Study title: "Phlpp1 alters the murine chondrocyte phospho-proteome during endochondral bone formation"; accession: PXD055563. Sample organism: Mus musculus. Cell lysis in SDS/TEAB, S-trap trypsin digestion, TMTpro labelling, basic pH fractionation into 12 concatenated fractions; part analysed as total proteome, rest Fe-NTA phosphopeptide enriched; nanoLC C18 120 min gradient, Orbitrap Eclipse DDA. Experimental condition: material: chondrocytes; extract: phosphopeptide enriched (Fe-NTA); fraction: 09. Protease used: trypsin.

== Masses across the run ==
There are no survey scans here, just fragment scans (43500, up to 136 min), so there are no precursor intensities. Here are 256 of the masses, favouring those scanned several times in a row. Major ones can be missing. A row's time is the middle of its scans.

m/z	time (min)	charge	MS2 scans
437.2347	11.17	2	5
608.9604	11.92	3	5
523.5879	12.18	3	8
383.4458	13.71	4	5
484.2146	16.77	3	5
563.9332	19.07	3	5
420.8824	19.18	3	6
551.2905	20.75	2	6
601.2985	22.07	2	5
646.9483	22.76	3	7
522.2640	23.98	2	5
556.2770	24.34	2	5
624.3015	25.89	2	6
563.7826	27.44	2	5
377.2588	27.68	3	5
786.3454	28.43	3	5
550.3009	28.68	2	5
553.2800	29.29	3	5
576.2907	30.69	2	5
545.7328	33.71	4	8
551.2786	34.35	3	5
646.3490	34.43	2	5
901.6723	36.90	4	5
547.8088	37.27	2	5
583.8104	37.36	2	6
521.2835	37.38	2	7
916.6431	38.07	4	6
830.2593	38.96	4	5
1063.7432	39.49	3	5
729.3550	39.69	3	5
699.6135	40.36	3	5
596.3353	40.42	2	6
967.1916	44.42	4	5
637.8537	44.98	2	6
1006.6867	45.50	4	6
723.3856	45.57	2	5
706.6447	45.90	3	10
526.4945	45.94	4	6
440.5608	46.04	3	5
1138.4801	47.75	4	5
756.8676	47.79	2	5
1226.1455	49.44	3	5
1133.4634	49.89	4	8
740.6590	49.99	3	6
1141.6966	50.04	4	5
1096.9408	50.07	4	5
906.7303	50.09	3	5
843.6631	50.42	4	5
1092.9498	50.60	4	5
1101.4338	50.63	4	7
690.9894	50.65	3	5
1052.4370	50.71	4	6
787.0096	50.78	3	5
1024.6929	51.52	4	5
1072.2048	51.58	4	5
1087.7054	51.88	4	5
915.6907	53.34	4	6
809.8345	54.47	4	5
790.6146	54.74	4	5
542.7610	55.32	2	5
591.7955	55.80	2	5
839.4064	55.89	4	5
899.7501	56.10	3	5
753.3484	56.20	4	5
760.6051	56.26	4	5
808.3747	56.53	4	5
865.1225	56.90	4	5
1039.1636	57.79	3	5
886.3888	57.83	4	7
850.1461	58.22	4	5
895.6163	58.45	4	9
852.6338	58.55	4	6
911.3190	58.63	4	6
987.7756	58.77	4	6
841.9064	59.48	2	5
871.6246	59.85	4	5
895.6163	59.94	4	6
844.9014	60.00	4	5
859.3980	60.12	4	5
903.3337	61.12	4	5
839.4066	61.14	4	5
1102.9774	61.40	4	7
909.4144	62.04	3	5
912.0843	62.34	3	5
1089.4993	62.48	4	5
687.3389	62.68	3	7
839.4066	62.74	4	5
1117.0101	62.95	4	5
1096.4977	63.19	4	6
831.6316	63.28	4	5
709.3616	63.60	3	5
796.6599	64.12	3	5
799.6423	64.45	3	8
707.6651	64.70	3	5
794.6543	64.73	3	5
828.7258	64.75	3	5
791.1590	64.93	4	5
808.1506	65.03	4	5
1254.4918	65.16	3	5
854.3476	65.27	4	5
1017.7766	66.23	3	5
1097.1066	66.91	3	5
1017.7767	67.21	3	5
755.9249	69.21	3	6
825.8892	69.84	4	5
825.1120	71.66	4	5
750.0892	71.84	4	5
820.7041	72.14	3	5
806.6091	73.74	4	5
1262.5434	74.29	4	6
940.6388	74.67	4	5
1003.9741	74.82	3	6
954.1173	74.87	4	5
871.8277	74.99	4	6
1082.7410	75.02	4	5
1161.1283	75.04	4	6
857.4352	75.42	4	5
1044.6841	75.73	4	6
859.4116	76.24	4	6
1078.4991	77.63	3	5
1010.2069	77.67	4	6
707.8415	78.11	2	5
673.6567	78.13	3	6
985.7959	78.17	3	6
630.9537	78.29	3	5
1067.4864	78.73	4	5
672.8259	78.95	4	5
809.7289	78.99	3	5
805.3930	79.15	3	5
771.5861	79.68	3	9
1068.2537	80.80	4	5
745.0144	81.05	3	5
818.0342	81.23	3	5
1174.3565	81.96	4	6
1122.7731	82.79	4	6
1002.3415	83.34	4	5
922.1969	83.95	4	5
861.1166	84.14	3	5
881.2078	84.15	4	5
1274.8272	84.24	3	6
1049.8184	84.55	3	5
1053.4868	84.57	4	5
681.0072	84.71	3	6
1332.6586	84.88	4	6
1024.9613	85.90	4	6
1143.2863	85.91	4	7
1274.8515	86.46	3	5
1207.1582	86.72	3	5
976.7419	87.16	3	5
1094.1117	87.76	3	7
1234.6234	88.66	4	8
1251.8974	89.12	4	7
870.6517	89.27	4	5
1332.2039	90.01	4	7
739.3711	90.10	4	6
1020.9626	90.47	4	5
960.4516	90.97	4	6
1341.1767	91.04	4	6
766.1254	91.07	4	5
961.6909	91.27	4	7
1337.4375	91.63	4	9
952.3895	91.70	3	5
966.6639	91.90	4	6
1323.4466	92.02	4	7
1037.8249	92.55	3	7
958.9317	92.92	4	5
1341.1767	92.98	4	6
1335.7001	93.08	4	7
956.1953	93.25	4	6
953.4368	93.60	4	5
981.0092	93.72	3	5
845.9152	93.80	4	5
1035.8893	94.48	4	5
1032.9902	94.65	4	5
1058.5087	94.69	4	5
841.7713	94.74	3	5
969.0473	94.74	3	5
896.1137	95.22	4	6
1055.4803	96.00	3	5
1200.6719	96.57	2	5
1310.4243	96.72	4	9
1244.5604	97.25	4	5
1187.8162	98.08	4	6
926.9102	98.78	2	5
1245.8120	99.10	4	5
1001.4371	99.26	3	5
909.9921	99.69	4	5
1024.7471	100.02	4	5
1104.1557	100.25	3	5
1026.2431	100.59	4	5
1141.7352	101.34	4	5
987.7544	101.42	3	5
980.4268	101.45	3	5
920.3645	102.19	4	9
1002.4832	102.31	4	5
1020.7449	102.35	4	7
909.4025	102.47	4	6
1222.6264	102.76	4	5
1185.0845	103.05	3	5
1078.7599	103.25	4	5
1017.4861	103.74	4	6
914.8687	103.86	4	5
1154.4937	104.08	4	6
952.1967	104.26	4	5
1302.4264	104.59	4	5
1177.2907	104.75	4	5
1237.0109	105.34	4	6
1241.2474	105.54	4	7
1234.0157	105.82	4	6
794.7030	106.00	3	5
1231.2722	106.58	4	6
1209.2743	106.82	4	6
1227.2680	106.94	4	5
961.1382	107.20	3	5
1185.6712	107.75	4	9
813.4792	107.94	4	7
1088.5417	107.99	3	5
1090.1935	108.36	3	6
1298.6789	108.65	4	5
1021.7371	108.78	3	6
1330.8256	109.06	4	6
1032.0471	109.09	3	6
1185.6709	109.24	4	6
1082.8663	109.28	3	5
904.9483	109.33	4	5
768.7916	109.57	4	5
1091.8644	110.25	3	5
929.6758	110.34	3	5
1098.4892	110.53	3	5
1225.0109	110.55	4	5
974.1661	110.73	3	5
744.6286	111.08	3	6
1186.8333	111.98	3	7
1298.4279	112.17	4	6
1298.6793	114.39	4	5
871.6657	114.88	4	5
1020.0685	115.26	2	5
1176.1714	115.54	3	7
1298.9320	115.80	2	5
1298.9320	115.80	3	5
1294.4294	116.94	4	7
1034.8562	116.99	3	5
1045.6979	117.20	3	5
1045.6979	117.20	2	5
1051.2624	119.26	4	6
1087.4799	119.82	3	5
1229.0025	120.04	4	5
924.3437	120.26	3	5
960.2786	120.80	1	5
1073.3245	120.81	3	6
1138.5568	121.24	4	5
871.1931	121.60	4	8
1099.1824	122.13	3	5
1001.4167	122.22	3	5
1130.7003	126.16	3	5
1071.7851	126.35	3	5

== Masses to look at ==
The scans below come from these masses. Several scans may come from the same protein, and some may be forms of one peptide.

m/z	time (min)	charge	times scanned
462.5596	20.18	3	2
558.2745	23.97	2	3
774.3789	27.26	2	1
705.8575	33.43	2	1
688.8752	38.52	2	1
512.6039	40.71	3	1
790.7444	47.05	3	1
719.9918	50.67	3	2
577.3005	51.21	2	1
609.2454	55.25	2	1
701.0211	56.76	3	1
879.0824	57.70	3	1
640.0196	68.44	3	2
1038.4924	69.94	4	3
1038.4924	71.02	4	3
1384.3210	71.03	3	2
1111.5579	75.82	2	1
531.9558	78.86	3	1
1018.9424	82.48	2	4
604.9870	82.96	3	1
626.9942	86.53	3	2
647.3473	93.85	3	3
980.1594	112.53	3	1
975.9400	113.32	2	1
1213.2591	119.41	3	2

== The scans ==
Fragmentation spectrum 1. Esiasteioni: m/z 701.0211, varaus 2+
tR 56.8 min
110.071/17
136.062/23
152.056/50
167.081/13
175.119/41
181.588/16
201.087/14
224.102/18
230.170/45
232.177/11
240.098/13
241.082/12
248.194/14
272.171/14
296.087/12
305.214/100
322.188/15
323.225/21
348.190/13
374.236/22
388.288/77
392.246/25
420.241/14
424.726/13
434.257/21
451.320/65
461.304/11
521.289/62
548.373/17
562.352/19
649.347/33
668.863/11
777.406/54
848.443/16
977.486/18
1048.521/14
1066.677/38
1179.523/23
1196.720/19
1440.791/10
Assigned peaks: nothing assigned
Proposed peptides: no peptide assigned

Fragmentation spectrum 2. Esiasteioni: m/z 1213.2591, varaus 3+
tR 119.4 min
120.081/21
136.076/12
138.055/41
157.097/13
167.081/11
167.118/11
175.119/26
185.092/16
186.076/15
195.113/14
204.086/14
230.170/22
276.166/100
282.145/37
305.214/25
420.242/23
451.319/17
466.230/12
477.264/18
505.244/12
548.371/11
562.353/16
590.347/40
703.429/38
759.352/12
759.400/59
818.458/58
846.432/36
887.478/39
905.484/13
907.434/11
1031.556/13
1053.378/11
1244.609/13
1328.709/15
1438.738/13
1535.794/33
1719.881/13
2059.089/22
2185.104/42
Assigned peaks: [(276.166, "y2"), (759.400, "y7"), (818.458, "b5"), (590.347, "b3"), (887.478, "b6-H2O"), (703.429, "b4"), (282.145, "internal-PPS"), (846.432, "y8"), (175.119, "y1"), (305.214, "cleaved tag"), (420.242, "b1"), (120.081, "immonium F"), (477.264, "b2"), (185.092, "internal-SP"), (562.353, "a3"), (195.113, "internal-PP"), (905.484, "b6"), (157.097, "internal-SP-CO"), (466.230, "internal-PPSPS"), (136.076, "immonium Y"), (759.352, "y13++"), (167.118, "internal-PP-CO"), (167.081, "internal-SP-H2O")]
Proposed peptides:
1. (tmtpro)-DGLLDSPDSGLPPSPSPSPPFY(ph)ALSPGTLDTR (0.30)
2. (tmtpro)-DGLLDSPDSGLPPSPSPS(ph)PPFYALSPGTLDTR (0.15)
3. (tmtpro)-DGLLDSPDSGLPPSPS(ph)PSPPFYALSPGTLDTR (0.15)
4. (tmtpro)-DGLLDSPDSGLPPS(ph)PSPSPPFYALSPGTLDTR (0.15)
5. another sequence or form (0.25)
The doubt is over which residue is modified.

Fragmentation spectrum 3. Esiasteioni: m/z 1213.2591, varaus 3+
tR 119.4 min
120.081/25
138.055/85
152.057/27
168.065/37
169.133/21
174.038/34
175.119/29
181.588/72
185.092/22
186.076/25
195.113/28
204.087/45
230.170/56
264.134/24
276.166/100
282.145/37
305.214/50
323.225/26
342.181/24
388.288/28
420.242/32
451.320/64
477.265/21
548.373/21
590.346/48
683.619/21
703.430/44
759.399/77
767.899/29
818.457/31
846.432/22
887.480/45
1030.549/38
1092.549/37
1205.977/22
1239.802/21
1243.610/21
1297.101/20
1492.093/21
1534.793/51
Assigned peaks: [(276.166, "y2"), (759.399, "y7"), (1534.793, "y14"), (305.214, "cleaved tag"), (590.346, "b3"), (887.480, "b6-H3PO4"), (703.430, "b4"), (1030.549, "y10"), (282.145, "internal-PPS"), (1092.549, "y21++"), (420.242, "b1"), (818.457, "b5"), (767.899, "y14++"), (175.119, "y1"), (195.113, "internal-PP"), (120.081, "immonium F"), (342.181, "internal-PPF"), (264.134, "internal-PPS-H2O"), (846.432, "y8"), (185.092, "internal-PS"), (477.265, "b2"), (1243.610, "b10-H3PO4")]
Proposed peptides:
1. (tmtpro)-DGLLDS(ph)PDSGLPPSPSPSPPFYALSPGTLDTR (0.85)
2. another sequence or form (0.15)

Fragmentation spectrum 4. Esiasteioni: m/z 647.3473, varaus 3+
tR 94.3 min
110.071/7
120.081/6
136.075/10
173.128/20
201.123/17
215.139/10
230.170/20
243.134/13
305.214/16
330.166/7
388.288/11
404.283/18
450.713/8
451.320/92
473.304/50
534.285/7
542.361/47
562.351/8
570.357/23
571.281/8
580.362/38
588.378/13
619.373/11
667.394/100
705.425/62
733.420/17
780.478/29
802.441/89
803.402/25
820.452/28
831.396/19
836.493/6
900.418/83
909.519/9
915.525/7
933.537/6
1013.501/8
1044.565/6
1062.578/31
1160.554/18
Assigned peaks: [(667.394, "y3"), (451.320, "y1"), (900.418, "b5-H2O"), (473.304, "b2-H3PO4"), (580.362, "y2"), (1062.578, "b7-H3PO4"), (780.478, "y4"), (820.452, "b5-H3PO4"), (803.402, "a4"), (570.357, "b3-H3PO4"), (173.128, "internal-SL-CO"), (831.396, "b4"), (404.283, "b1"), (1160.554, "b7"), (201.123, "internal-SL"), (733.420, "b4-H3PO4"), (305.214, "cleaved tag"), (243.134, "internal-LE"), (136.075, "immonium Y"), (215.139, "internal-LE-CO"), (909.519, "y5"), (562.351, "y2-H2O"), (571.281, "b2"), (1013.501, "b6-H2O"), (330.166, "internal-SLE"), (933.537, "b6-H3PO4")]
Proposed peptides:
1. (tmtpro)-VS(ph)PYSLEISEK(tmtpro) (0.99)

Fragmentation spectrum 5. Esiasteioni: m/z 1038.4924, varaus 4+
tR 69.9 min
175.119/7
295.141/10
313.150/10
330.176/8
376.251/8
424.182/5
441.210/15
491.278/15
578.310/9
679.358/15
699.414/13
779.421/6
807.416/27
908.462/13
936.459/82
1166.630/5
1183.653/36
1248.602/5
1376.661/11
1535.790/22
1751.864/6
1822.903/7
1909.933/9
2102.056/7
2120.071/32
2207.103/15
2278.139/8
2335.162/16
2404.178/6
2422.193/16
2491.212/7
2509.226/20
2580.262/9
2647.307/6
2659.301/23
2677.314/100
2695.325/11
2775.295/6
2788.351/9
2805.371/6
Assigned peaks: [(2677.314, "y29-H2O"), (936.459, "b6"), (1183.653, "y12"), (2120.071, "y22-H2O"), (807.416, "b5"), (1535.790, "y16-H2O"), (2509.226, "y27-H2O"), (2422.193, "y26-H2O"), (2335.162, "y25-H2O"), (491.278, "b2"), (2207.103, "y23-H2O"), (679.358, "b4"), (699.414, "y7"), (908.462, "a6"), (2695.325, "y29"), (313.150, "internal-GASP"), (1909.933, "y20-H2O"), (578.310, "b3"), (2580.262, "y28-H2O"), (2278.139, "y24-H2O"), (376.251, "b1"), (175.119, "y1"), (1822.903, "y19-H2O"), (1751.864, "y18-H2O"), (779.421, "a5"), (2805.371, "y30-H2O"), (1166.630, "y12-NH3")]
Proposed peptides:
1. (tmtpro)-AN(deam)STQEPS(ph)QQPASSGASPLSASEGPESPGSSRPSVAGLR (0.90)

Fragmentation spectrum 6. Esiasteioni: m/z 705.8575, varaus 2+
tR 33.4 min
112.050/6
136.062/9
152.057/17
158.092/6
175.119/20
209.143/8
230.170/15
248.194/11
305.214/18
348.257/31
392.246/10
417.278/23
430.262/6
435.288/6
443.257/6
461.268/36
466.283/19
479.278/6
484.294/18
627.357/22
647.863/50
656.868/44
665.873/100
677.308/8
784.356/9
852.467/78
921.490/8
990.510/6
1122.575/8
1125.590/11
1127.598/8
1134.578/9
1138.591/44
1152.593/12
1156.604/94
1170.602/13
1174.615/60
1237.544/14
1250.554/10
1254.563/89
Assigned peaks: [(852.467, "y9"), (656.868, "prec-H3PO4++"), (461.268, "b2-H3PO4"), (627.357, "y7"), (175.119, "y1"), (305.214, "cleaved tag"), (392.246, "b1"), (784.356, "b4"), (921.490, "y10-H3PO4"), (158.092, "y1-NH3")]
Proposed peptides:
1. (tmtpro)-SS(ph)PQPAAAAAR (0.90)

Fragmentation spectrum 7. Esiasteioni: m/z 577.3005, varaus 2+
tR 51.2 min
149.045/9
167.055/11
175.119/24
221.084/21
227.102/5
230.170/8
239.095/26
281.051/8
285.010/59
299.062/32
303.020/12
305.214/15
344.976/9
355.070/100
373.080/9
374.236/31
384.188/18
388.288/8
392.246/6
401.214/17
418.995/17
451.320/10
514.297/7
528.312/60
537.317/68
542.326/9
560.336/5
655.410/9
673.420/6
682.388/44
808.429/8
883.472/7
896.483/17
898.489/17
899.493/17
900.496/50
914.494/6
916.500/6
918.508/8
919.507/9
Assigned peaks: [(528.312, "prec-H3PO4++"), (682.388, "y6"), (175.119, "y1"), (384.188, "y3-NH3"), (401.214, "y3"), (305.214, "cleaved tag"), (655.410, "b4-H3PO4"), (542.326, "b3-H3PO4"), (514.297, "y4")]
Proposed peptides:
1. (tmtpro)-S(ph)PALPER (0.99)

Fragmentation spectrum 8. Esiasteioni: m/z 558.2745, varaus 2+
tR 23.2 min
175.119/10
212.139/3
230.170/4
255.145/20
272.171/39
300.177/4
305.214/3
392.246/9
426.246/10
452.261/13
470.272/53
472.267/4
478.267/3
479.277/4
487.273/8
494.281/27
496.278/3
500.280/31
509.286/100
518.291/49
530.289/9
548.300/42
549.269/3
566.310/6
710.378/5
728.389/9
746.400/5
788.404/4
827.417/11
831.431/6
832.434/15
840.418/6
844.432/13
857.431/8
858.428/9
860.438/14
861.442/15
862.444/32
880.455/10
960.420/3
Assigned peaks: [(509.286, "prec-H3PO4++"), (470.272, "y4"), (548.300, "b3-H3PO4"), (272.171, "y2"), (255.145, "y2-NH3"), (452.261, "y4-H2O"), (175.119, "y1"), (392.246, "b1"), (746.400, "b5-H3PO4"), (479.277, "b2"), (305.214, "cleaved tag"), (549.269, "prec-H2O++")]
Proposed peptides:
1. (tmtpro)-SSS(ph)PTPR (0.70)
2. (tmtpro)-SSSPT(ph)PR (0.25)
The doubt is over which residue is modified.

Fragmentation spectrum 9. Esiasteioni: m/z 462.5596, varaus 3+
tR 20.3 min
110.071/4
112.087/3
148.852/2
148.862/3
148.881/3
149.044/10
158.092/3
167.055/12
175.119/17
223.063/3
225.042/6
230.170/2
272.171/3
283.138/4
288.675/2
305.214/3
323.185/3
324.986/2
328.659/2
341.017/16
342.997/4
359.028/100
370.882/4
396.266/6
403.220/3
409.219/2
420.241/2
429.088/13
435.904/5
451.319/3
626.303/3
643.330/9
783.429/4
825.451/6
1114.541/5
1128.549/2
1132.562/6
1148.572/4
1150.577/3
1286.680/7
Assigned peaks: [(175.119, "y1"), (643.330, "y5"), (110.071, "immonium H"), (112.087, "immonium R-NH3"), (305.214, "cleaved tag"), (626.303, "y5-NH3"), (158.092, "y1-NH3"), (323.185, "b3-H3PO4++"), (288.675, "b2++"), (420.241, "b1"), (409.219, "y3")]
Proposed peptides:
1. (tmtpro)-DRS(ph)PHYAR (0.99)

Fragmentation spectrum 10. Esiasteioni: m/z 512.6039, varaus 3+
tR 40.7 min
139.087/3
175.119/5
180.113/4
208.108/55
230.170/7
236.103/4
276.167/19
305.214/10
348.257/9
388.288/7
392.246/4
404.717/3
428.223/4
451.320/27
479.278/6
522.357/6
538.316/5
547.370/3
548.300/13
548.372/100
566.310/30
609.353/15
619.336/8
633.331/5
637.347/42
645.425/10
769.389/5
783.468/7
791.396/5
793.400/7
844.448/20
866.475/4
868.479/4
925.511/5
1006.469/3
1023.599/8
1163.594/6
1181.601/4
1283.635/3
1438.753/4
Assigned peaks: [(548.372, "y2"), (637.347, "b4"), (566.310, "b3"), (451.320, "y1"), (609.353, "a4"), (548.300, "b3-H2O"), (305.214, "cleaved tag"), (645.425, "y3"), (619.336, "b4-H2O"), (793.400, "b6-H3PO4"), (479.278, "b2"), (538.316, "a3"), (392.246, "b1")]
Proposed peptides:
1. (tmtpro)-SSSASS(ph)PPK(tmtpro) (0.90)
2. (tmtpro)-SSSAS(ph)SPPK(tmtpro) (0.05)
The doubt is over which residue is modified.

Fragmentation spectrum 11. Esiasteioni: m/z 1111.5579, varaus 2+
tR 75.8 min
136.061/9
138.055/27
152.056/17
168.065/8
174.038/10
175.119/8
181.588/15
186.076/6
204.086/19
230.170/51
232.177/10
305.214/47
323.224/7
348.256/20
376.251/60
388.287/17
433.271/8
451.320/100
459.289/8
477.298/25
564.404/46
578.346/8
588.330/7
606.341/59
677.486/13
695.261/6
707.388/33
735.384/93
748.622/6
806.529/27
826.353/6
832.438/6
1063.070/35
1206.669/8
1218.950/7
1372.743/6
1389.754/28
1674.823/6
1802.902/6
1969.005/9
Assigned peaks: [(451.320, "y1"), (735.384, "b4"), (376.251, "b1"), (606.341, "b3"), (305.214, "cleaved tag"), (564.404, "y2"), (707.388, "a4"), (1389.754, "y11-H3PO4"), (806.529, "y4"), (477.298, "b2"), (348.256, "a1"), (677.486, "y3"), (578.346, "a3"), (459.289, "b2-H2O"), (588.330, "b3-H2O"), (832.438, "b5")]
Proposed peptides:
1. (tmtpro)-ATEEPS(ph)GTGSDELIK(tmtpro) (0.50)
2. (tmtpro)-ATEEPSGTGS(ph)DELIK(tmtpro) (0.25)
3. (tmtpro)-ATEEPSGT(ph)GSDELIK(tmtpro) (0.20)
The doubt is over which residue is modified.

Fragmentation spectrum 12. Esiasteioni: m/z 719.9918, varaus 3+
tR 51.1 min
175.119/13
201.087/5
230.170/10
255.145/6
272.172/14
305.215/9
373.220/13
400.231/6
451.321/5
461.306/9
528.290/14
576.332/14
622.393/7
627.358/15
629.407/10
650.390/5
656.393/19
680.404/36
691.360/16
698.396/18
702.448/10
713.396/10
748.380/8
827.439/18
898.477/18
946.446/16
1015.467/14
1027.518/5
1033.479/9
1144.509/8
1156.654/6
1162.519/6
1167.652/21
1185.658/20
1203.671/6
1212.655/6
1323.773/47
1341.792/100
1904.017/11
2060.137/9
Assigned peaks: [(827.439, "y7"), (698.396, "y6"), (898.477, "y8"), (946.446, "b7-H3PO4"), (691.360, "b4"), (627.358, "y5"), (272.172, "y2"), (576.332, "b3"), (528.290, "y4"), (175.119, "y1"), (305.215, "cleaved tag"), (1033.479, "b8-H3PO4"), (461.306, "b2"), (748.380, "b5"), (1162.519, "b9-H3PO4"), (255.145, "y2-NH3"), (400.231, "y3"), (1027.518, "y9")]
Proposed peptides:
1. (tmtpro)-GVDDGT(ph)DSEAEAVQQPR (0.70)
2. (tmtpro)-GVDDGTDS(ph)EAEAVQQPR (0.30)
The doubt is over which residue is modified.

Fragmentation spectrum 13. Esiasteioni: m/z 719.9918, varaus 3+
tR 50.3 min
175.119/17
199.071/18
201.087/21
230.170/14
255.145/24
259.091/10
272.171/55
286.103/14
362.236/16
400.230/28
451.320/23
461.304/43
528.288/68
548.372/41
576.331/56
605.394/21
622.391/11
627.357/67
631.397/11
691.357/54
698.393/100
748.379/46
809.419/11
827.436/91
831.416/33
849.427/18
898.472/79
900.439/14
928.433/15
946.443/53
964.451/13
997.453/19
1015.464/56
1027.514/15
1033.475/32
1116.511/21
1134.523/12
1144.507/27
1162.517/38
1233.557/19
Assigned peaks: [(698.393, "y6"), (827.436, "y7"), (898.472, "y8"), (528.288, "y4"), (627.357, "y5"), (576.331, "b3"), (272.171, "y2"), (691.357, "b4"), (946.443, "b7-H2O"), (748.379, "b5"), (461.304, "b2"), (1162.517, "b9-H3PO4"), (831.416, "b6-H2O"), (1033.475, "b8-H3PO4"), (400.230, "y3"), (255.145, "y2-NH3"), (201.087, "internal-EA"), (1233.557, "b10-H3PO4"), (849.427, "b6"), (175.119, "y1"), (362.236, "b1"), (1027.514, "y9"), (964.451, "b7"), (809.419, "y7-H2O")]
Proposed peptides:
1. (tmtpro)-GVDDGTDS(ph)EAEAVQQPR (0.99)

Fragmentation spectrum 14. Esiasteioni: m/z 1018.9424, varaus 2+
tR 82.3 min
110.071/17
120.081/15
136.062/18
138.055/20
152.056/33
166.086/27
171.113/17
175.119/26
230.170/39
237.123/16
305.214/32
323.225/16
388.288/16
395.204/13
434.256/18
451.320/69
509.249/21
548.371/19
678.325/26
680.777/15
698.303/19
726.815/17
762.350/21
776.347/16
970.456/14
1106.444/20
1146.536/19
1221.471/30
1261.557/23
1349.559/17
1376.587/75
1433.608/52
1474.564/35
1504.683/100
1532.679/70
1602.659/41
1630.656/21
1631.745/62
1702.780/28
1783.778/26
Assigned peaks: [(1376.587, "b9-H3PO4"), (1532.679, "b11-H3PO4"), (1631.745, "b12-H3PO4"), (1433.608, "b10-H3PO4"), (1602.659, "a11"), (1474.564, "b9"), (305.214, "cleaved tag"), (1702.780, "b13-H3PO4"), (166.086, "y1"), (678.325, "b3"), (1261.557, "b8-H3PO4"), (1630.656, "b11"), (1146.536, "b7-H3PO4"), (434.256, "b1"), (171.113, "internal-VA"), (237.123, "y2"), (120.081, "immonium F")]
Proposed peptides:
1. (tmtpro)-EEDRNS(ph)EDDGVVAAF (0.95)

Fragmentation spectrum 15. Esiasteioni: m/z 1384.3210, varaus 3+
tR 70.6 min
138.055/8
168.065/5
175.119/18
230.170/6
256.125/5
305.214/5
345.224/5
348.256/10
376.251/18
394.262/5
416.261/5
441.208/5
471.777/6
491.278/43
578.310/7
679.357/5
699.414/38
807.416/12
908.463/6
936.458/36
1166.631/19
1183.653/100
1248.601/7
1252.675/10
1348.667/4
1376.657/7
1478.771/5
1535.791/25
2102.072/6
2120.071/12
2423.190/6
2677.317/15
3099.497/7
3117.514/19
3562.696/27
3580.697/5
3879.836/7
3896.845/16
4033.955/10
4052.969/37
Assigned peaks: [(1183.653, "y12"), (699.414, "y7"), (3562.696, "y37-H3PO4"), (1535.791, "y16-H3PO4"), (3117.514, "y33-H3PO4"), (1166.631, "y12-NH3"), (376.251, "b1"), (175.119, "y1"), (2677.317, "y29-H3PO4"), (2120.071, "y22-H3PO4"), (1252.675, "y13-H3PO4"), (348.256, "a1"), (471.777, "y9++"), (441.208, "internal-PSQQ"), (416.261, "y4"), (1478.771, "y15-H3PO4"), (305.214, "cleaved tag"), (345.224, "y3")]
Proposed peptides:
1. (tmtpro)-ANSTQEPSQQPASSGASPLSASEGPES(ph)PGSSRPSVAGLR with an M+1 precursor (0.60)
2. (tmtpro)-AN(deam)S(ph)TQEPSQQPASSGASPLSASEGPESPGSSRPSVAGLR (0.30)

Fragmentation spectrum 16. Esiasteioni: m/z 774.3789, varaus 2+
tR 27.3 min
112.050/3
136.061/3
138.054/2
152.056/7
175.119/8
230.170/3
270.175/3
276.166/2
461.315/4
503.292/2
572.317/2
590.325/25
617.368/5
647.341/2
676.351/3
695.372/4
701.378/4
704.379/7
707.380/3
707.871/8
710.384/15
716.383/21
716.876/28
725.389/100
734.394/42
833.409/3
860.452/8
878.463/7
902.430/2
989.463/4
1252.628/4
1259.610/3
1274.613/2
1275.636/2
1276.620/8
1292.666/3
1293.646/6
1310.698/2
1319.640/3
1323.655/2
Assigned peaks: [(725.389, "prec-H3PO4++"), (590.325, "y5"), (860.452, "b5-H3PO4"), (175.119, "y1"), (617.368, "b3-H3PO4"), (461.315, "b1"), (989.463, "y9-H3PO4"), (833.409, "y7"), (572.317, "y5-H2O"), (276.166, "y2"), (503.292, "y4"), (902.430, "y8-H3PO4")]
Proposed peptides:
1. (tmtpro)-RSS(ph)QDSLNTR (0.80)
2. (tmtpro)-RS(ph)SQDSLNTR (0.15)
The doubt is over which residue is modified.

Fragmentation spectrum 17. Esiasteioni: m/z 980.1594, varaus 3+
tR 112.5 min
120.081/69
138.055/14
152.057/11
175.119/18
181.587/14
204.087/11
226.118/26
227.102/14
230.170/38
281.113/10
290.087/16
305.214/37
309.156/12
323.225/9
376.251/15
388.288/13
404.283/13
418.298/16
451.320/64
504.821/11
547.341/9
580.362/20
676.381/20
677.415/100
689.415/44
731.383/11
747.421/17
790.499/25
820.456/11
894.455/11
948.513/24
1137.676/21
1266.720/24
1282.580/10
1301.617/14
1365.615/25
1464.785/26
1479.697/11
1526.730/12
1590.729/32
Assigned peaks: [(677.415, "y3"), (120.081, "immonium F"), (451.320, "y1"), (305.214, "cleaved tag"), (1590.729, "b12-H3PO4"), (226.118, "internal-PQ"), (1365.615, "b10-H3PO4"), (790.499, "y4"), (1137.676, "y7"), (676.381, "b3"), (580.362, "y2"), (747.421, "b4"), (418.298, "b1"), (227.102, "internal-PE"), (894.455, "b5"), (1282.580, "b9"), (547.341, "b2")]
Proposed peptides:
1. (tmtpro)-IEEAM(ox)DGSET(ph)PQLFTVLPEK(tmtpro) (0.95)

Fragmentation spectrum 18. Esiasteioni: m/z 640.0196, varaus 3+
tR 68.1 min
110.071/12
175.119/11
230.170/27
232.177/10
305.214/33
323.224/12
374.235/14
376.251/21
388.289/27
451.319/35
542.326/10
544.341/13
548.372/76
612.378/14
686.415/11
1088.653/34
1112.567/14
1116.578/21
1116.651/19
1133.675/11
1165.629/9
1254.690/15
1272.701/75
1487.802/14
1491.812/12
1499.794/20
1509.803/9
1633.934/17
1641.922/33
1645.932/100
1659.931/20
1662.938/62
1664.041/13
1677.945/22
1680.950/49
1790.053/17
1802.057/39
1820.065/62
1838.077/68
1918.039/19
Assigned peaks: [(548.372, "y2"), (1272.701, "b10-H3PO4"), (451.319, "y1"), (1088.653, "a8"), (305.214, "cleaved tag"), (376.251, "b1"), (1116.651, "b8"), (1918.039, "prec"), (612.378, "b3-NH3")]
Proposed peptides:
1. (tmtpro)-APRPFGSVSS(ph)PK(tmtpro) (0.80)
2. (tmtpro)-APRPFGSVS(ph)SPK(tmtpro) (0.10)
The doubt is over which residue is modified.

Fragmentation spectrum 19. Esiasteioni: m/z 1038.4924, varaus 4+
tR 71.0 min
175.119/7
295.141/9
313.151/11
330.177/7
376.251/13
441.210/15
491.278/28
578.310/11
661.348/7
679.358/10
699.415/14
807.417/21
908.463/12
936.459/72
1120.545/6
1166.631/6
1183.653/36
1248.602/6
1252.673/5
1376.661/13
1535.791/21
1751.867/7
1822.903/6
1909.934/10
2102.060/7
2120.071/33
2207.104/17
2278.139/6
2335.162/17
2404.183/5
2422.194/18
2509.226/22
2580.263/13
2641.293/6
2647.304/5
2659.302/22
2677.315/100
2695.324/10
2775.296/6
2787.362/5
Same precursor as scan 5. A modification may sit on another residue here, which would move the fragments between the two sites. Recurring here: scan 5's b2, b3, b4, b5, b6, y1, y7 and y12.
Assigned peaks: [(2677.315, "y29-H3PO4"), (936.459, "b6"), (1183.653, "y12"), (2120.071, "y22-H3PO4"), (491.278, "b2"), (2509.226, "y27-H3PO4"), (1535.791, "y16-H3PO4"), (807.417, "b5"), (2422.194, "y26-H3PO4"), (2207.104, "y23-H3PO4"), (2335.162, "y25-H3PO4"), (441.210, "internal-PSQQ"), (699.415, "y7"), (2580.263, "y28-H3PO4"), (376.251, "b1"), (1376.661, "b10"), (908.463, "a6"), (313.151, "internal-PSQ"), (578.310, "b3"), (1909.934, "y20-H3PO4"), (679.358, "b4"), (295.141, "internal-PSQ-H2O"), (175.119, "y1"), (661.348, "b4-H2O"), (1751.867, "y18-H3PO4"), (1120.545, "b8"), (2775.296, "y29"), (1166.631, "y12-NH3"), (1822.903, "y19-H3PO4"), (1248.602, "b9"), (2278.139, "y24-H3PO4"), (1252.673, "y13-H3PO4")]
Proposed peptides:
1. (tmtpro)-AN(deam)STQEPSQQPASSGASPLSASEGPES(ph)PGSSRPSVAGLR (0.90)

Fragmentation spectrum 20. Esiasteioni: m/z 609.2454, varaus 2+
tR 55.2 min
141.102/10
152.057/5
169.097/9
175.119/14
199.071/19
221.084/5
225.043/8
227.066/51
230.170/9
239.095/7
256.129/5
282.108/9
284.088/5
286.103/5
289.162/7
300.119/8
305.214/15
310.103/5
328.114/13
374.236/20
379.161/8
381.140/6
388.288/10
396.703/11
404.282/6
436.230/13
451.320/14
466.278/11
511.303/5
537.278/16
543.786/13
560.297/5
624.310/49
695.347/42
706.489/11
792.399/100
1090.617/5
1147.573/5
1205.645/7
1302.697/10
Assigned peaks: [(792.399, "y8"), (227.066, "b2-H3PO4"), (624.310, "y6"), (695.347, "y7"), (537.278, "y5"), (175.119, "y1"), (436.230, "y4"), (328.114, "b3-H3PO4"), (396.703, "y8++"), (141.102, "internal-PA-CO"), (169.097, "internal-PA"), (289.162, "y3"), (256.129, "internal-PAS")]
Proposed peptides:
1. (ac)-S(ph)DTPASTFGGR (0.55)
2. (ac)-SDT(ph)PASTFGGR (0.45)
The doubt is over which residue is modified.

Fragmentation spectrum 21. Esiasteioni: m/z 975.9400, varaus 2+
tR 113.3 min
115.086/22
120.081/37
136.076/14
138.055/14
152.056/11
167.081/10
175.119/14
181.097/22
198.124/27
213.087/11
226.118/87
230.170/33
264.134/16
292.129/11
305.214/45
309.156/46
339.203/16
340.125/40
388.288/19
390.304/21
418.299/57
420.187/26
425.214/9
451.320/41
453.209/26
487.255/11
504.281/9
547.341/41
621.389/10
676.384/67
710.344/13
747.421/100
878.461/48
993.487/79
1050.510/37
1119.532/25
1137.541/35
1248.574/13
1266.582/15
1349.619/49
Against scan 17, the neutral mass is about 987.59 Da lighter. Shared peaks include that scan's b1, b2, b3 and b4.
Assigned peaks: [(747.421, "b4"), (226.118, "internal-PQ"), (993.487, "b6"), (676.384, "b3"), (418.299, "b1"), (1349.619, "b10-H3PO4"), (878.461, "b5"), (305.214, "cleaved tag"), (547.341, "b2"), (1050.510, "b7"), (120.081, "immonium F"), (1137.541, "b8"), (198.124, "internal-PQ-CO"), (1119.532, "b8-H2O"), (390.304, "a1"), (339.203, "internal-PQL"), (1266.582, "b9"), (1248.574, "b9-H2O"), (487.255, "y4-NH3"), (504.281, "y4")]
Proposed peptides:
1. (tmtpro)-IEEAMDGSET(ph)PQLF (0.99)

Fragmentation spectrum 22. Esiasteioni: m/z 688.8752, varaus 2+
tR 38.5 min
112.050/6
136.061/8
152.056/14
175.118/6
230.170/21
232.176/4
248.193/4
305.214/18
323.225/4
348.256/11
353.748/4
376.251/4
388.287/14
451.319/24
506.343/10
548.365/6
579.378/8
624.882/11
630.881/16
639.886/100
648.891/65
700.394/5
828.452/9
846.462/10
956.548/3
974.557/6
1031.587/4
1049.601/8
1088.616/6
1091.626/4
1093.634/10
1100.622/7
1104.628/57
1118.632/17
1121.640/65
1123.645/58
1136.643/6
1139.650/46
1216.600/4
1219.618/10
Assigned peaks: nothing assigned
Proposed peptides: unknown

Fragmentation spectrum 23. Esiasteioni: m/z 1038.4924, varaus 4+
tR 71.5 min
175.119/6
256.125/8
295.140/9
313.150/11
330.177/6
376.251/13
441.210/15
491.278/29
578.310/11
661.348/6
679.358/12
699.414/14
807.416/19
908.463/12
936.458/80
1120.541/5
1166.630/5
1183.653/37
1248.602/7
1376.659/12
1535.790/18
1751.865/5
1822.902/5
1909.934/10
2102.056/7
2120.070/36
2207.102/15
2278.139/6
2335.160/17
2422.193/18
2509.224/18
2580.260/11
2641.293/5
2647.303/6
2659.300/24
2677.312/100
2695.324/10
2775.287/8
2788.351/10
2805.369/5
Assigned peaks: [(2677.312, "y29-H2O"), (1183.653, "y12"), (2120.070, "y22-H2O"), (491.278, "b2"), (2422.193, "y26-H2O"), (2509.224, "y27-H2O"), (1535.790, "y16-H2O"), (2335.160, "y25-H2O"), (2207.102, "y23-H2O"), (441.210, "internal-PSQQ"), (699.414, "y7"), (376.251, "b1"), (313.150, "internal-PSQ"), (2580.260, "y28-H2O"), (1909.934, "y20-H2O"), (2695.324, "y29"), (295.140, "internal-PSQ-H2O"), (661.348, "b4-H3PO4"), (2278.139, "y24-H2O"), (175.119, "y1"), (1751.865, "y18-H2O"), (1822.902, "y19-H2O"), (2805.369, "y30-H2O"), (1166.630, "y12-NH3")]
Proposed peptides:
1. (tmtpro)-AN(deam)S(ph)TQEPSQQPASSGASPLSASEGPESPGSSRPSVAGLR (0.40)
2. (tmtpro)-ANSTQEPSQQPASSGASPLSASEGPES(ph)PGSSRPSVAGLR with an M+1 precursor (0.20)
3. another sequence or form (0.40)

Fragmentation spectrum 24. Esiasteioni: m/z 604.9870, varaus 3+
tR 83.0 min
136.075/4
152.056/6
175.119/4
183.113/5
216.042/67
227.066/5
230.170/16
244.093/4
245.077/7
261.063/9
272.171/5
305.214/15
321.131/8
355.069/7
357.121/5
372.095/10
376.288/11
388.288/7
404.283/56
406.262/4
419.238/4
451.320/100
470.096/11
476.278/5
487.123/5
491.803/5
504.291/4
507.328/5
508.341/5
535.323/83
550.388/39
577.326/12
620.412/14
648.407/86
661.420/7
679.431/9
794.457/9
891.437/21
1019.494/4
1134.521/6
Assigned peaks: [(451.320, "y1"), (648.407, "b3"), (535.323, "b2"), (216.042, "immonium Y(ph)"), (404.283, "b1"), (550.388, "y2"), (891.437, "b4"), (305.214, "cleaved tag"), (620.412, "a3"), (376.288, "a1"), (372.095, "internal-Y(ph)Q"), (679.431, "y3"), (794.457, "y4"), (245.077, "internal-DE"), (661.420, "y3-H2O"), (1134.521, "b6"), (227.066, "internal-DE-H2O"), (487.123, "internal-Y(ph)QD"), (357.121, "internal-IY(ph)"), (507.328, "a2"), (244.093, "internal-QD"), (1019.494, "b5"), (136.075, "immonium Y")]
Proposed peptides:
1. (tmtpro)-VMIY(ph)QDEVK(tmtpro) (0.99)

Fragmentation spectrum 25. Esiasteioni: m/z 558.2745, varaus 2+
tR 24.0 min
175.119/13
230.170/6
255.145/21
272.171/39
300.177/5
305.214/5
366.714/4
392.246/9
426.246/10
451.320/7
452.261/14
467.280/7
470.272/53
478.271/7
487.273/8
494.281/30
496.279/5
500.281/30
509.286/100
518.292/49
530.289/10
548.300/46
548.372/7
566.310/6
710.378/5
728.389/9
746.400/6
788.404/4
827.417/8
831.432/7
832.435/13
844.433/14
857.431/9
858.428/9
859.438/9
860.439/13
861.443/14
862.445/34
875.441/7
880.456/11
Assigned peaks: [(509.286, "prec-H3PO4++"), (470.272, "y4"), (548.300, "b3-H3PO4"), (272.171, "y2"), (255.145, "y2-NH3"), (452.261, "y4-H2O"), (175.119, "y1"), (392.246, "b1"), (746.400, "b5-H3PO4"), (305.214, "cleaved tag")]
Proposed peptides:
1. (tmtpro)-SSS(ph)PTPR (0.75)
2. (tmtpro)-SSSPT(ph)PR (0.15)
3. (tmtpro)-SS(ph)SPTPR (0.10)
The doubt is over which residue is modified.

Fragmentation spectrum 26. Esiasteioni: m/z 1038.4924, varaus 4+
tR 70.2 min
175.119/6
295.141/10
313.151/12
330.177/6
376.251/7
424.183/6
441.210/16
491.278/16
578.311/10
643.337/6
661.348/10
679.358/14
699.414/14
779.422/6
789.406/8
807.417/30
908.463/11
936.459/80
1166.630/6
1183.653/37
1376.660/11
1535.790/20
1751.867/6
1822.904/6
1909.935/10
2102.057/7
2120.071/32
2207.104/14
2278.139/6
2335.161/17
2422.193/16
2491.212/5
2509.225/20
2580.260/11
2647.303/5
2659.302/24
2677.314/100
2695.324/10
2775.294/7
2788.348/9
Same precursor as scan 5 and at about the same time. Recurring here: scan 5's b3, b4, b5, b6, y1, y7, y12 and y29.
Assigned peaks: [(2677.314, "y29-H2O"), (936.459, "b6"), (1183.653, "y12"), (2120.071, "y22-H2O"), (807.417, "b5"), (1535.790, "y16-H2O"), (2509.225, "y27-H2O"), (2335.161, "y25-H2O"), (491.278, "b2"), (2422.193, "y26-H2O"), (2207.104, "y23-H2O"), (679.358, "b4"), (699.414, "y7"), (313.151, "internal-GASP"), (2580.260, "y28-H2O"), (908.463, "a6"), (2695.324, "y29"), (578.311, "b3"), (1909.935, "y20-H2O"), (661.348, "b4-H2O"), (789.406, "b5-H2O"), (376.251, "b1"), (1751.867, "y18-H2O"), (1822.904, "y19-H2O"), (2278.139, "y24-H2O"), (779.422, "a5"), (175.119, "y1"), (1166.630, "y12-NH3")]
Proposed peptides:
1. (tmtpro)-AN(deam)STQEPS(ph)QQPASSGASPLSASEGPESPGSSRPSVAGLR (0.90)

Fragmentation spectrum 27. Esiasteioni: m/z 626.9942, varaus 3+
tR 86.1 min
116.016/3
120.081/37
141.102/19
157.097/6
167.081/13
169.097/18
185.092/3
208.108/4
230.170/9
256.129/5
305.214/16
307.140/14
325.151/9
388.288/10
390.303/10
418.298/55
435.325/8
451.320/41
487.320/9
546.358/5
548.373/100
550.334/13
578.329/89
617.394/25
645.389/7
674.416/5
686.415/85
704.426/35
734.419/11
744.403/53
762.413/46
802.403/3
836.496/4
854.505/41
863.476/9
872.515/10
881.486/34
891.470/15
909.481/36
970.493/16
Assigned peaks: [(548.373, "y2"), (578.329, "b2"), (418.298, "b1"), (744.403, "b4-H2O"), (762.413, "b4"), (451.320, "y1"), (120.081, "immonium F"), (909.481, "b5"), (704.426, "y4-H3PO4"), (881.486, "a5"), (617.394, "y3-H3PO4"), (141.102, "internal-PA-CO"), (169.097, "internal-PA"), (970.493, "y6"), (305.214, "cleaved tag"), (891.470, "b5-H2O"), (167.081, "internal-PS-H2O"), (550.334, "a2"), (734.419, "a4"), (390.303, "a1"), (872.515, "y6-H3PO4"), (157.097, "internal-PS-CO"), (256.129, "internal-PAS"), (185.092, "internal-PS"), (802.403, "y4")]
Proposed peptides:
1. (tmtpro)-LC(cam)PSFPASS(ph)PK(tmtpro) (0.95)

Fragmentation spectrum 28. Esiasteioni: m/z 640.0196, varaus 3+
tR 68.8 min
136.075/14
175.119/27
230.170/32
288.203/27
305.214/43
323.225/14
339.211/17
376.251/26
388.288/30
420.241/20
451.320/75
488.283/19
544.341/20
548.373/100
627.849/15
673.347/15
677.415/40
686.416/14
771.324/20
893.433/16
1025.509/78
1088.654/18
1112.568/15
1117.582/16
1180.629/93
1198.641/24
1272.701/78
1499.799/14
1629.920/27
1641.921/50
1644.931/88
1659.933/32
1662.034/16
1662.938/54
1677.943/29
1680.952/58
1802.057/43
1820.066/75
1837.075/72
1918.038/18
Assigned peaks: [(548.373, "y2"), (1272.701, "b10-H3PO4"), (451.320, "y1"), (305.214, "cleaved tag"), (376.251, "b1"), (1918.038, "prec")]
Proposed peptides:
1. (tmtpro)-APRPFGSVSS(ph)PK(tmtpro) (0.70)
2. (tmtpro)-APRPFGSVS(ph)SPK(tmtpro) (0.15)
3. another sequence or form (0.15)
The doubt is over which residue is modified.

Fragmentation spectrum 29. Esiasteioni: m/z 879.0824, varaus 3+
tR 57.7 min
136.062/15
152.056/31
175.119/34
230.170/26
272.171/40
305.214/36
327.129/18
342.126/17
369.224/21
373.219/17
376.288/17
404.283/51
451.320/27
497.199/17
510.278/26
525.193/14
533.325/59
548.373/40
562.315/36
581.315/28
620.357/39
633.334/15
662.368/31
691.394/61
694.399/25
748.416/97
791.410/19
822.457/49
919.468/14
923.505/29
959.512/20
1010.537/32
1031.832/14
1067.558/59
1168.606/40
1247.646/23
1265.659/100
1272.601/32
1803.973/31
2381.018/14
Assigned peaks: [(1265.659, "y13"), (748.416, "b5"), (691.394, "b4"), (1067.558, "y11"), (533.325, "b2"), (404.283, "b1"), (822.457, "y8"), (1168.606, "y12"), (272.171, "y2"), (620.357, "b3"), (305.214, "cleaved tag"), (175.119, "y1"), (1272.601, "b11-H3PO4"), (1010.537, "y10"), (923.505, "y9"), (581.315, "y5"), (510.278, "y4"), (694.399, "y6"), (1247.646, "y13-H2O"), (959.512, "b8"), (327.129, "internal-PGGD"), (376.288, "a1"), (373.219, "y3"), (633.334, "y13++")]
Proposed peptides:
1. (tmtpro)-VESAGPGGDS(ph)EPTGSTGALAHTPR (0.99)

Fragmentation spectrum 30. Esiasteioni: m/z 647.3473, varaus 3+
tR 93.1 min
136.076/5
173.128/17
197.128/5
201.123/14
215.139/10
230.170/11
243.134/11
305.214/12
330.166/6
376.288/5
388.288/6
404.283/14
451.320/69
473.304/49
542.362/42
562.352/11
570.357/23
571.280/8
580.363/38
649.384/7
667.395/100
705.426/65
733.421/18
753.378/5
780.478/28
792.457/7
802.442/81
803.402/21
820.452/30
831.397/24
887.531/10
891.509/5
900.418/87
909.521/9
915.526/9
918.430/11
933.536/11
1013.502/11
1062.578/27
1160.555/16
The same precursor as scan 4. The peaks in common include scan 4's b2, b4, b7, y1, y2, y3, y4 and y5.
Assigned peaks: [(667.395, "y3"), (900.418, "b5-H2O"), (451.320, "y1"), (473.304, "b2-H3PO4"), (580.363, "y2"), (820.452, "b5-H3PO4"), (780.478, "y4"), (1062.578, "b7-H3PO4"), (831.397, "b4"), (570.357, "b3-H3PO4"), (803.402, "a4"), (733.421, "b4-H3PO4"), (173.128, "internal-SL-CO"), (1160.555, "b7"), (404.283, "b1"), (201.123, "internal-SL"), (305.214, "cleaved tag"), (243.134, "internal-LE"), (1013.502, "b6-H2O"), (933.536, "b6-H3PO4"), (918.430, "b5"), (562.352, "y2-H2O"), (215.139, "internal-LE-CO"), (909.521, "y5"), (571.280, "b2"), (649.384, "y3-H2O"), (330.166, "internal-SLE"), (136.076, "immonium Y"), (376.288, "a1"), (891.509, "y5-H2O")]
Proposed peptides:
1. (tmtpro)-VS(ph)PYSLEISEK(tmtpro) (0.99)

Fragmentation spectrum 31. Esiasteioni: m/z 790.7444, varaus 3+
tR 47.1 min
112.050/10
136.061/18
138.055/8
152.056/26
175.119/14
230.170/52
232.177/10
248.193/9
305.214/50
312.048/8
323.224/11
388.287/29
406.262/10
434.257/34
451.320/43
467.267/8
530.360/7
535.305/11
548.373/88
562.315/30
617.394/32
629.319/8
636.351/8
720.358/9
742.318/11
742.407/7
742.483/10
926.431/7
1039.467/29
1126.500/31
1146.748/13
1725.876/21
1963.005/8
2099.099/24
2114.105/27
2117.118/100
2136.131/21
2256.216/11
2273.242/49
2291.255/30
Assigned peaks: [(548.373, "y2"), (305.214, "cleaved tag"), (451.320, "y1"), (434.257, "b1"), (617.394, "y3-H3PO4"), (1126.500, "b7"), (1039.467, "b6"), (1146.748, "y5-H3PO4"), (535.305, "b2"), (406.262, "a1"), (636.351, "b3"), (530.360, "y2-H2O")]
Proposed peptides:
1. (tmtpro)-ETTC(cam)ENSPK(tmtpro)S(ph)PK(tmtpro) (0.99)

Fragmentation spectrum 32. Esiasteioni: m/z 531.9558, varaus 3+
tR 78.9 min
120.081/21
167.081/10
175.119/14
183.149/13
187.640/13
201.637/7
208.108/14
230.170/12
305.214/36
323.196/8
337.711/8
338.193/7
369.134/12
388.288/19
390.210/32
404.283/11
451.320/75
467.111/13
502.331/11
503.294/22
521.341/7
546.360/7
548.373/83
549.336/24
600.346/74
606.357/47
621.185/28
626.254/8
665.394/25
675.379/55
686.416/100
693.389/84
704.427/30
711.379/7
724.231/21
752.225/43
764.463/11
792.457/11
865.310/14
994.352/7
Assigned peaks: [(693.389, "b4"), (548.373, "y2"), (451.320, "y1"), (675.379, "b4-H2O"), (606.357, "b3"), (305.214, "cleaved tag"), (704.427, "y4-H3PO4"), (665.394, "a4"), (549.336, "b2"), (120.081, "immonium F"), (792.457, "b5"), (764.463, "a5"), (521.341, "a2")]
Proposed peptides:
1. (tmtpro)-PFGSVSS(ph)PK(tmtpro) (0.65)
2. (tmtpro)-PFGSVS(ph)SPK(tmtpro) (0.30)
The doubt is over which residue is modified.

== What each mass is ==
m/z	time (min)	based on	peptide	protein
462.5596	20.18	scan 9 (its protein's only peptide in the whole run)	(tmtpro)-DRS(ph)PHYAR	BC022960 protein (Q8R1X0) (rests on one peptide)
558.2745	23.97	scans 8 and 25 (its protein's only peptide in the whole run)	(tmtpro)-SSS(ph)PTPR (site uncertain)	Jade3 (rests on one peptide)
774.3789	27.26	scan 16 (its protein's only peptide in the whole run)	(tmtpro)-RSS(ph)QDSLNTR (site uncertain)	Marchf7 (rests on one peptide)
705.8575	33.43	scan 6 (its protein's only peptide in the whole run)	(tmtpro)-SS(ph)PQPAAAAAR	RIKEN cDNA B630019K06 gene (Q7TNS5) (rests on one peptide)
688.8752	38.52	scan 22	not assigned	-
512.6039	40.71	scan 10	(tmtpro)-SSSASS(ph)PPK(tmtpro) (site uncertain)	Mecp2
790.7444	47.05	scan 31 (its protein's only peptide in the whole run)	(tmtpro)-ETTC(cam)ENSPK(tmtpro)S(ph)PK(tmtpro)	Cenpe (rests on one peptide)
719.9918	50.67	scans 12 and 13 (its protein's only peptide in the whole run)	(tmtpro)-GVDDGTDS(ph)EAEAVQQPR	Kmt2b (rests on one peptide)
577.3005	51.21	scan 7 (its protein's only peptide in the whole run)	(tmtpro)-S(ph)PALPER	Rai1 (or a close relative) (rests on one peptide)
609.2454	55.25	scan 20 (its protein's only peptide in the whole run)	(ac)-S(ph)DTPASTFGGR (site uncertain)	F13a1 (rests on one peptide)
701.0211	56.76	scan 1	not assigned	-
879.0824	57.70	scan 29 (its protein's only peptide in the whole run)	(tmtpro)-VESAGPGGDS(ph)EPTGSTGALAHTPR	Kmt2b (rests on one peptide)
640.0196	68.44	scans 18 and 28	(tmtpro)-APRPFGSVSS(ph)PK(tmtpro) (site uncertain)	Pdlim5
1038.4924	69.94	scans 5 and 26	(tmtpro)-AN(deam)STQEPS(ph)QQPASSGASPLSASEGPESPGSSRPSVAGLR	Pdlim5
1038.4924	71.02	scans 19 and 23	(tmtpro)-AN(deam)STQEPSQQPASSGASPLSASEGPES(ph)PGSSRPSVAGLR	Pdlim5
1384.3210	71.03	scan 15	(tmtpro)-ANSTQEPSQQPASSGASPLSASEGPES(ph)PGSSRPSVAGLR with an M+1 precursor (modification uncertain)	Pdlim5
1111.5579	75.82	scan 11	(tmtpro)-ATEEPS(ph)GTGSDELIK(tmtpro) (site uncertain)	Cavin1
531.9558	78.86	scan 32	(tmtpro)-PFGSVSS(ph)PK(tmtpro) (site uncertain)	Pdlim5
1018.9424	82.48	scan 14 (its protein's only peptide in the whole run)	(tmtpro)-EEDRNS(ph)EDDGVVAAF	Aatf (rests on one peptide)
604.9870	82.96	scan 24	(tmtpro)-VMIY(ph)QDEVK(tmtpro)	Cavin1
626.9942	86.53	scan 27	(tmtpro)-LC(cam)PSFPASS(ph)PK(tmtpro)	Irs2
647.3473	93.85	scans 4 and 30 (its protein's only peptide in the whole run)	(tmtpro)-VS(ph)PYSLEISEK(tmtpro)	Ankzf1 (rests on one peptide)
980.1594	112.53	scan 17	(tmtpro)-IEEAM(ox)DGSET(ph)PQLFTVLPEK(tmtpro)	Sf3b2
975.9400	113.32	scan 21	(tmtpro)-IEEAMDGSET(ph)PQLF	Sf3b2
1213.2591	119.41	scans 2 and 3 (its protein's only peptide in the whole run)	(tmtpro)-DGLLDS(ph)PDSGLPPSPSPSPPFYALSPGTLDTR	Rflna (rests on one peptide)

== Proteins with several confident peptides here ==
- Scans 5, 15, 18, 19, 26, 28 and 32: 3 peptides of PDZ and LIM domain protein 5 (Pdlim5, Q8CI51). These scans cover residues 128-139 and 306-344 of its 591 residues. Scan 23 may belong here too.
- Scans 11 and 24: 2 peptides of Caveolae-associated protein 1 (Cavin1, O54724). These scans cover residues 33-47 and 155-163 of its 392 residues.
- Scans 12, 13 and 29: 2 peptides of Histone-lysine N-methyltransferase 2B (Kmt2b, O08550). These scans cover residues 932-955 and 2059-2075 of its 2713 residues.
- Scans 17 and 21: 2 peptides of Splicing factor 3B subunit 2 (Sf3b2, Q3UJB0). These scans cover residues 754-773 of its 878 residues.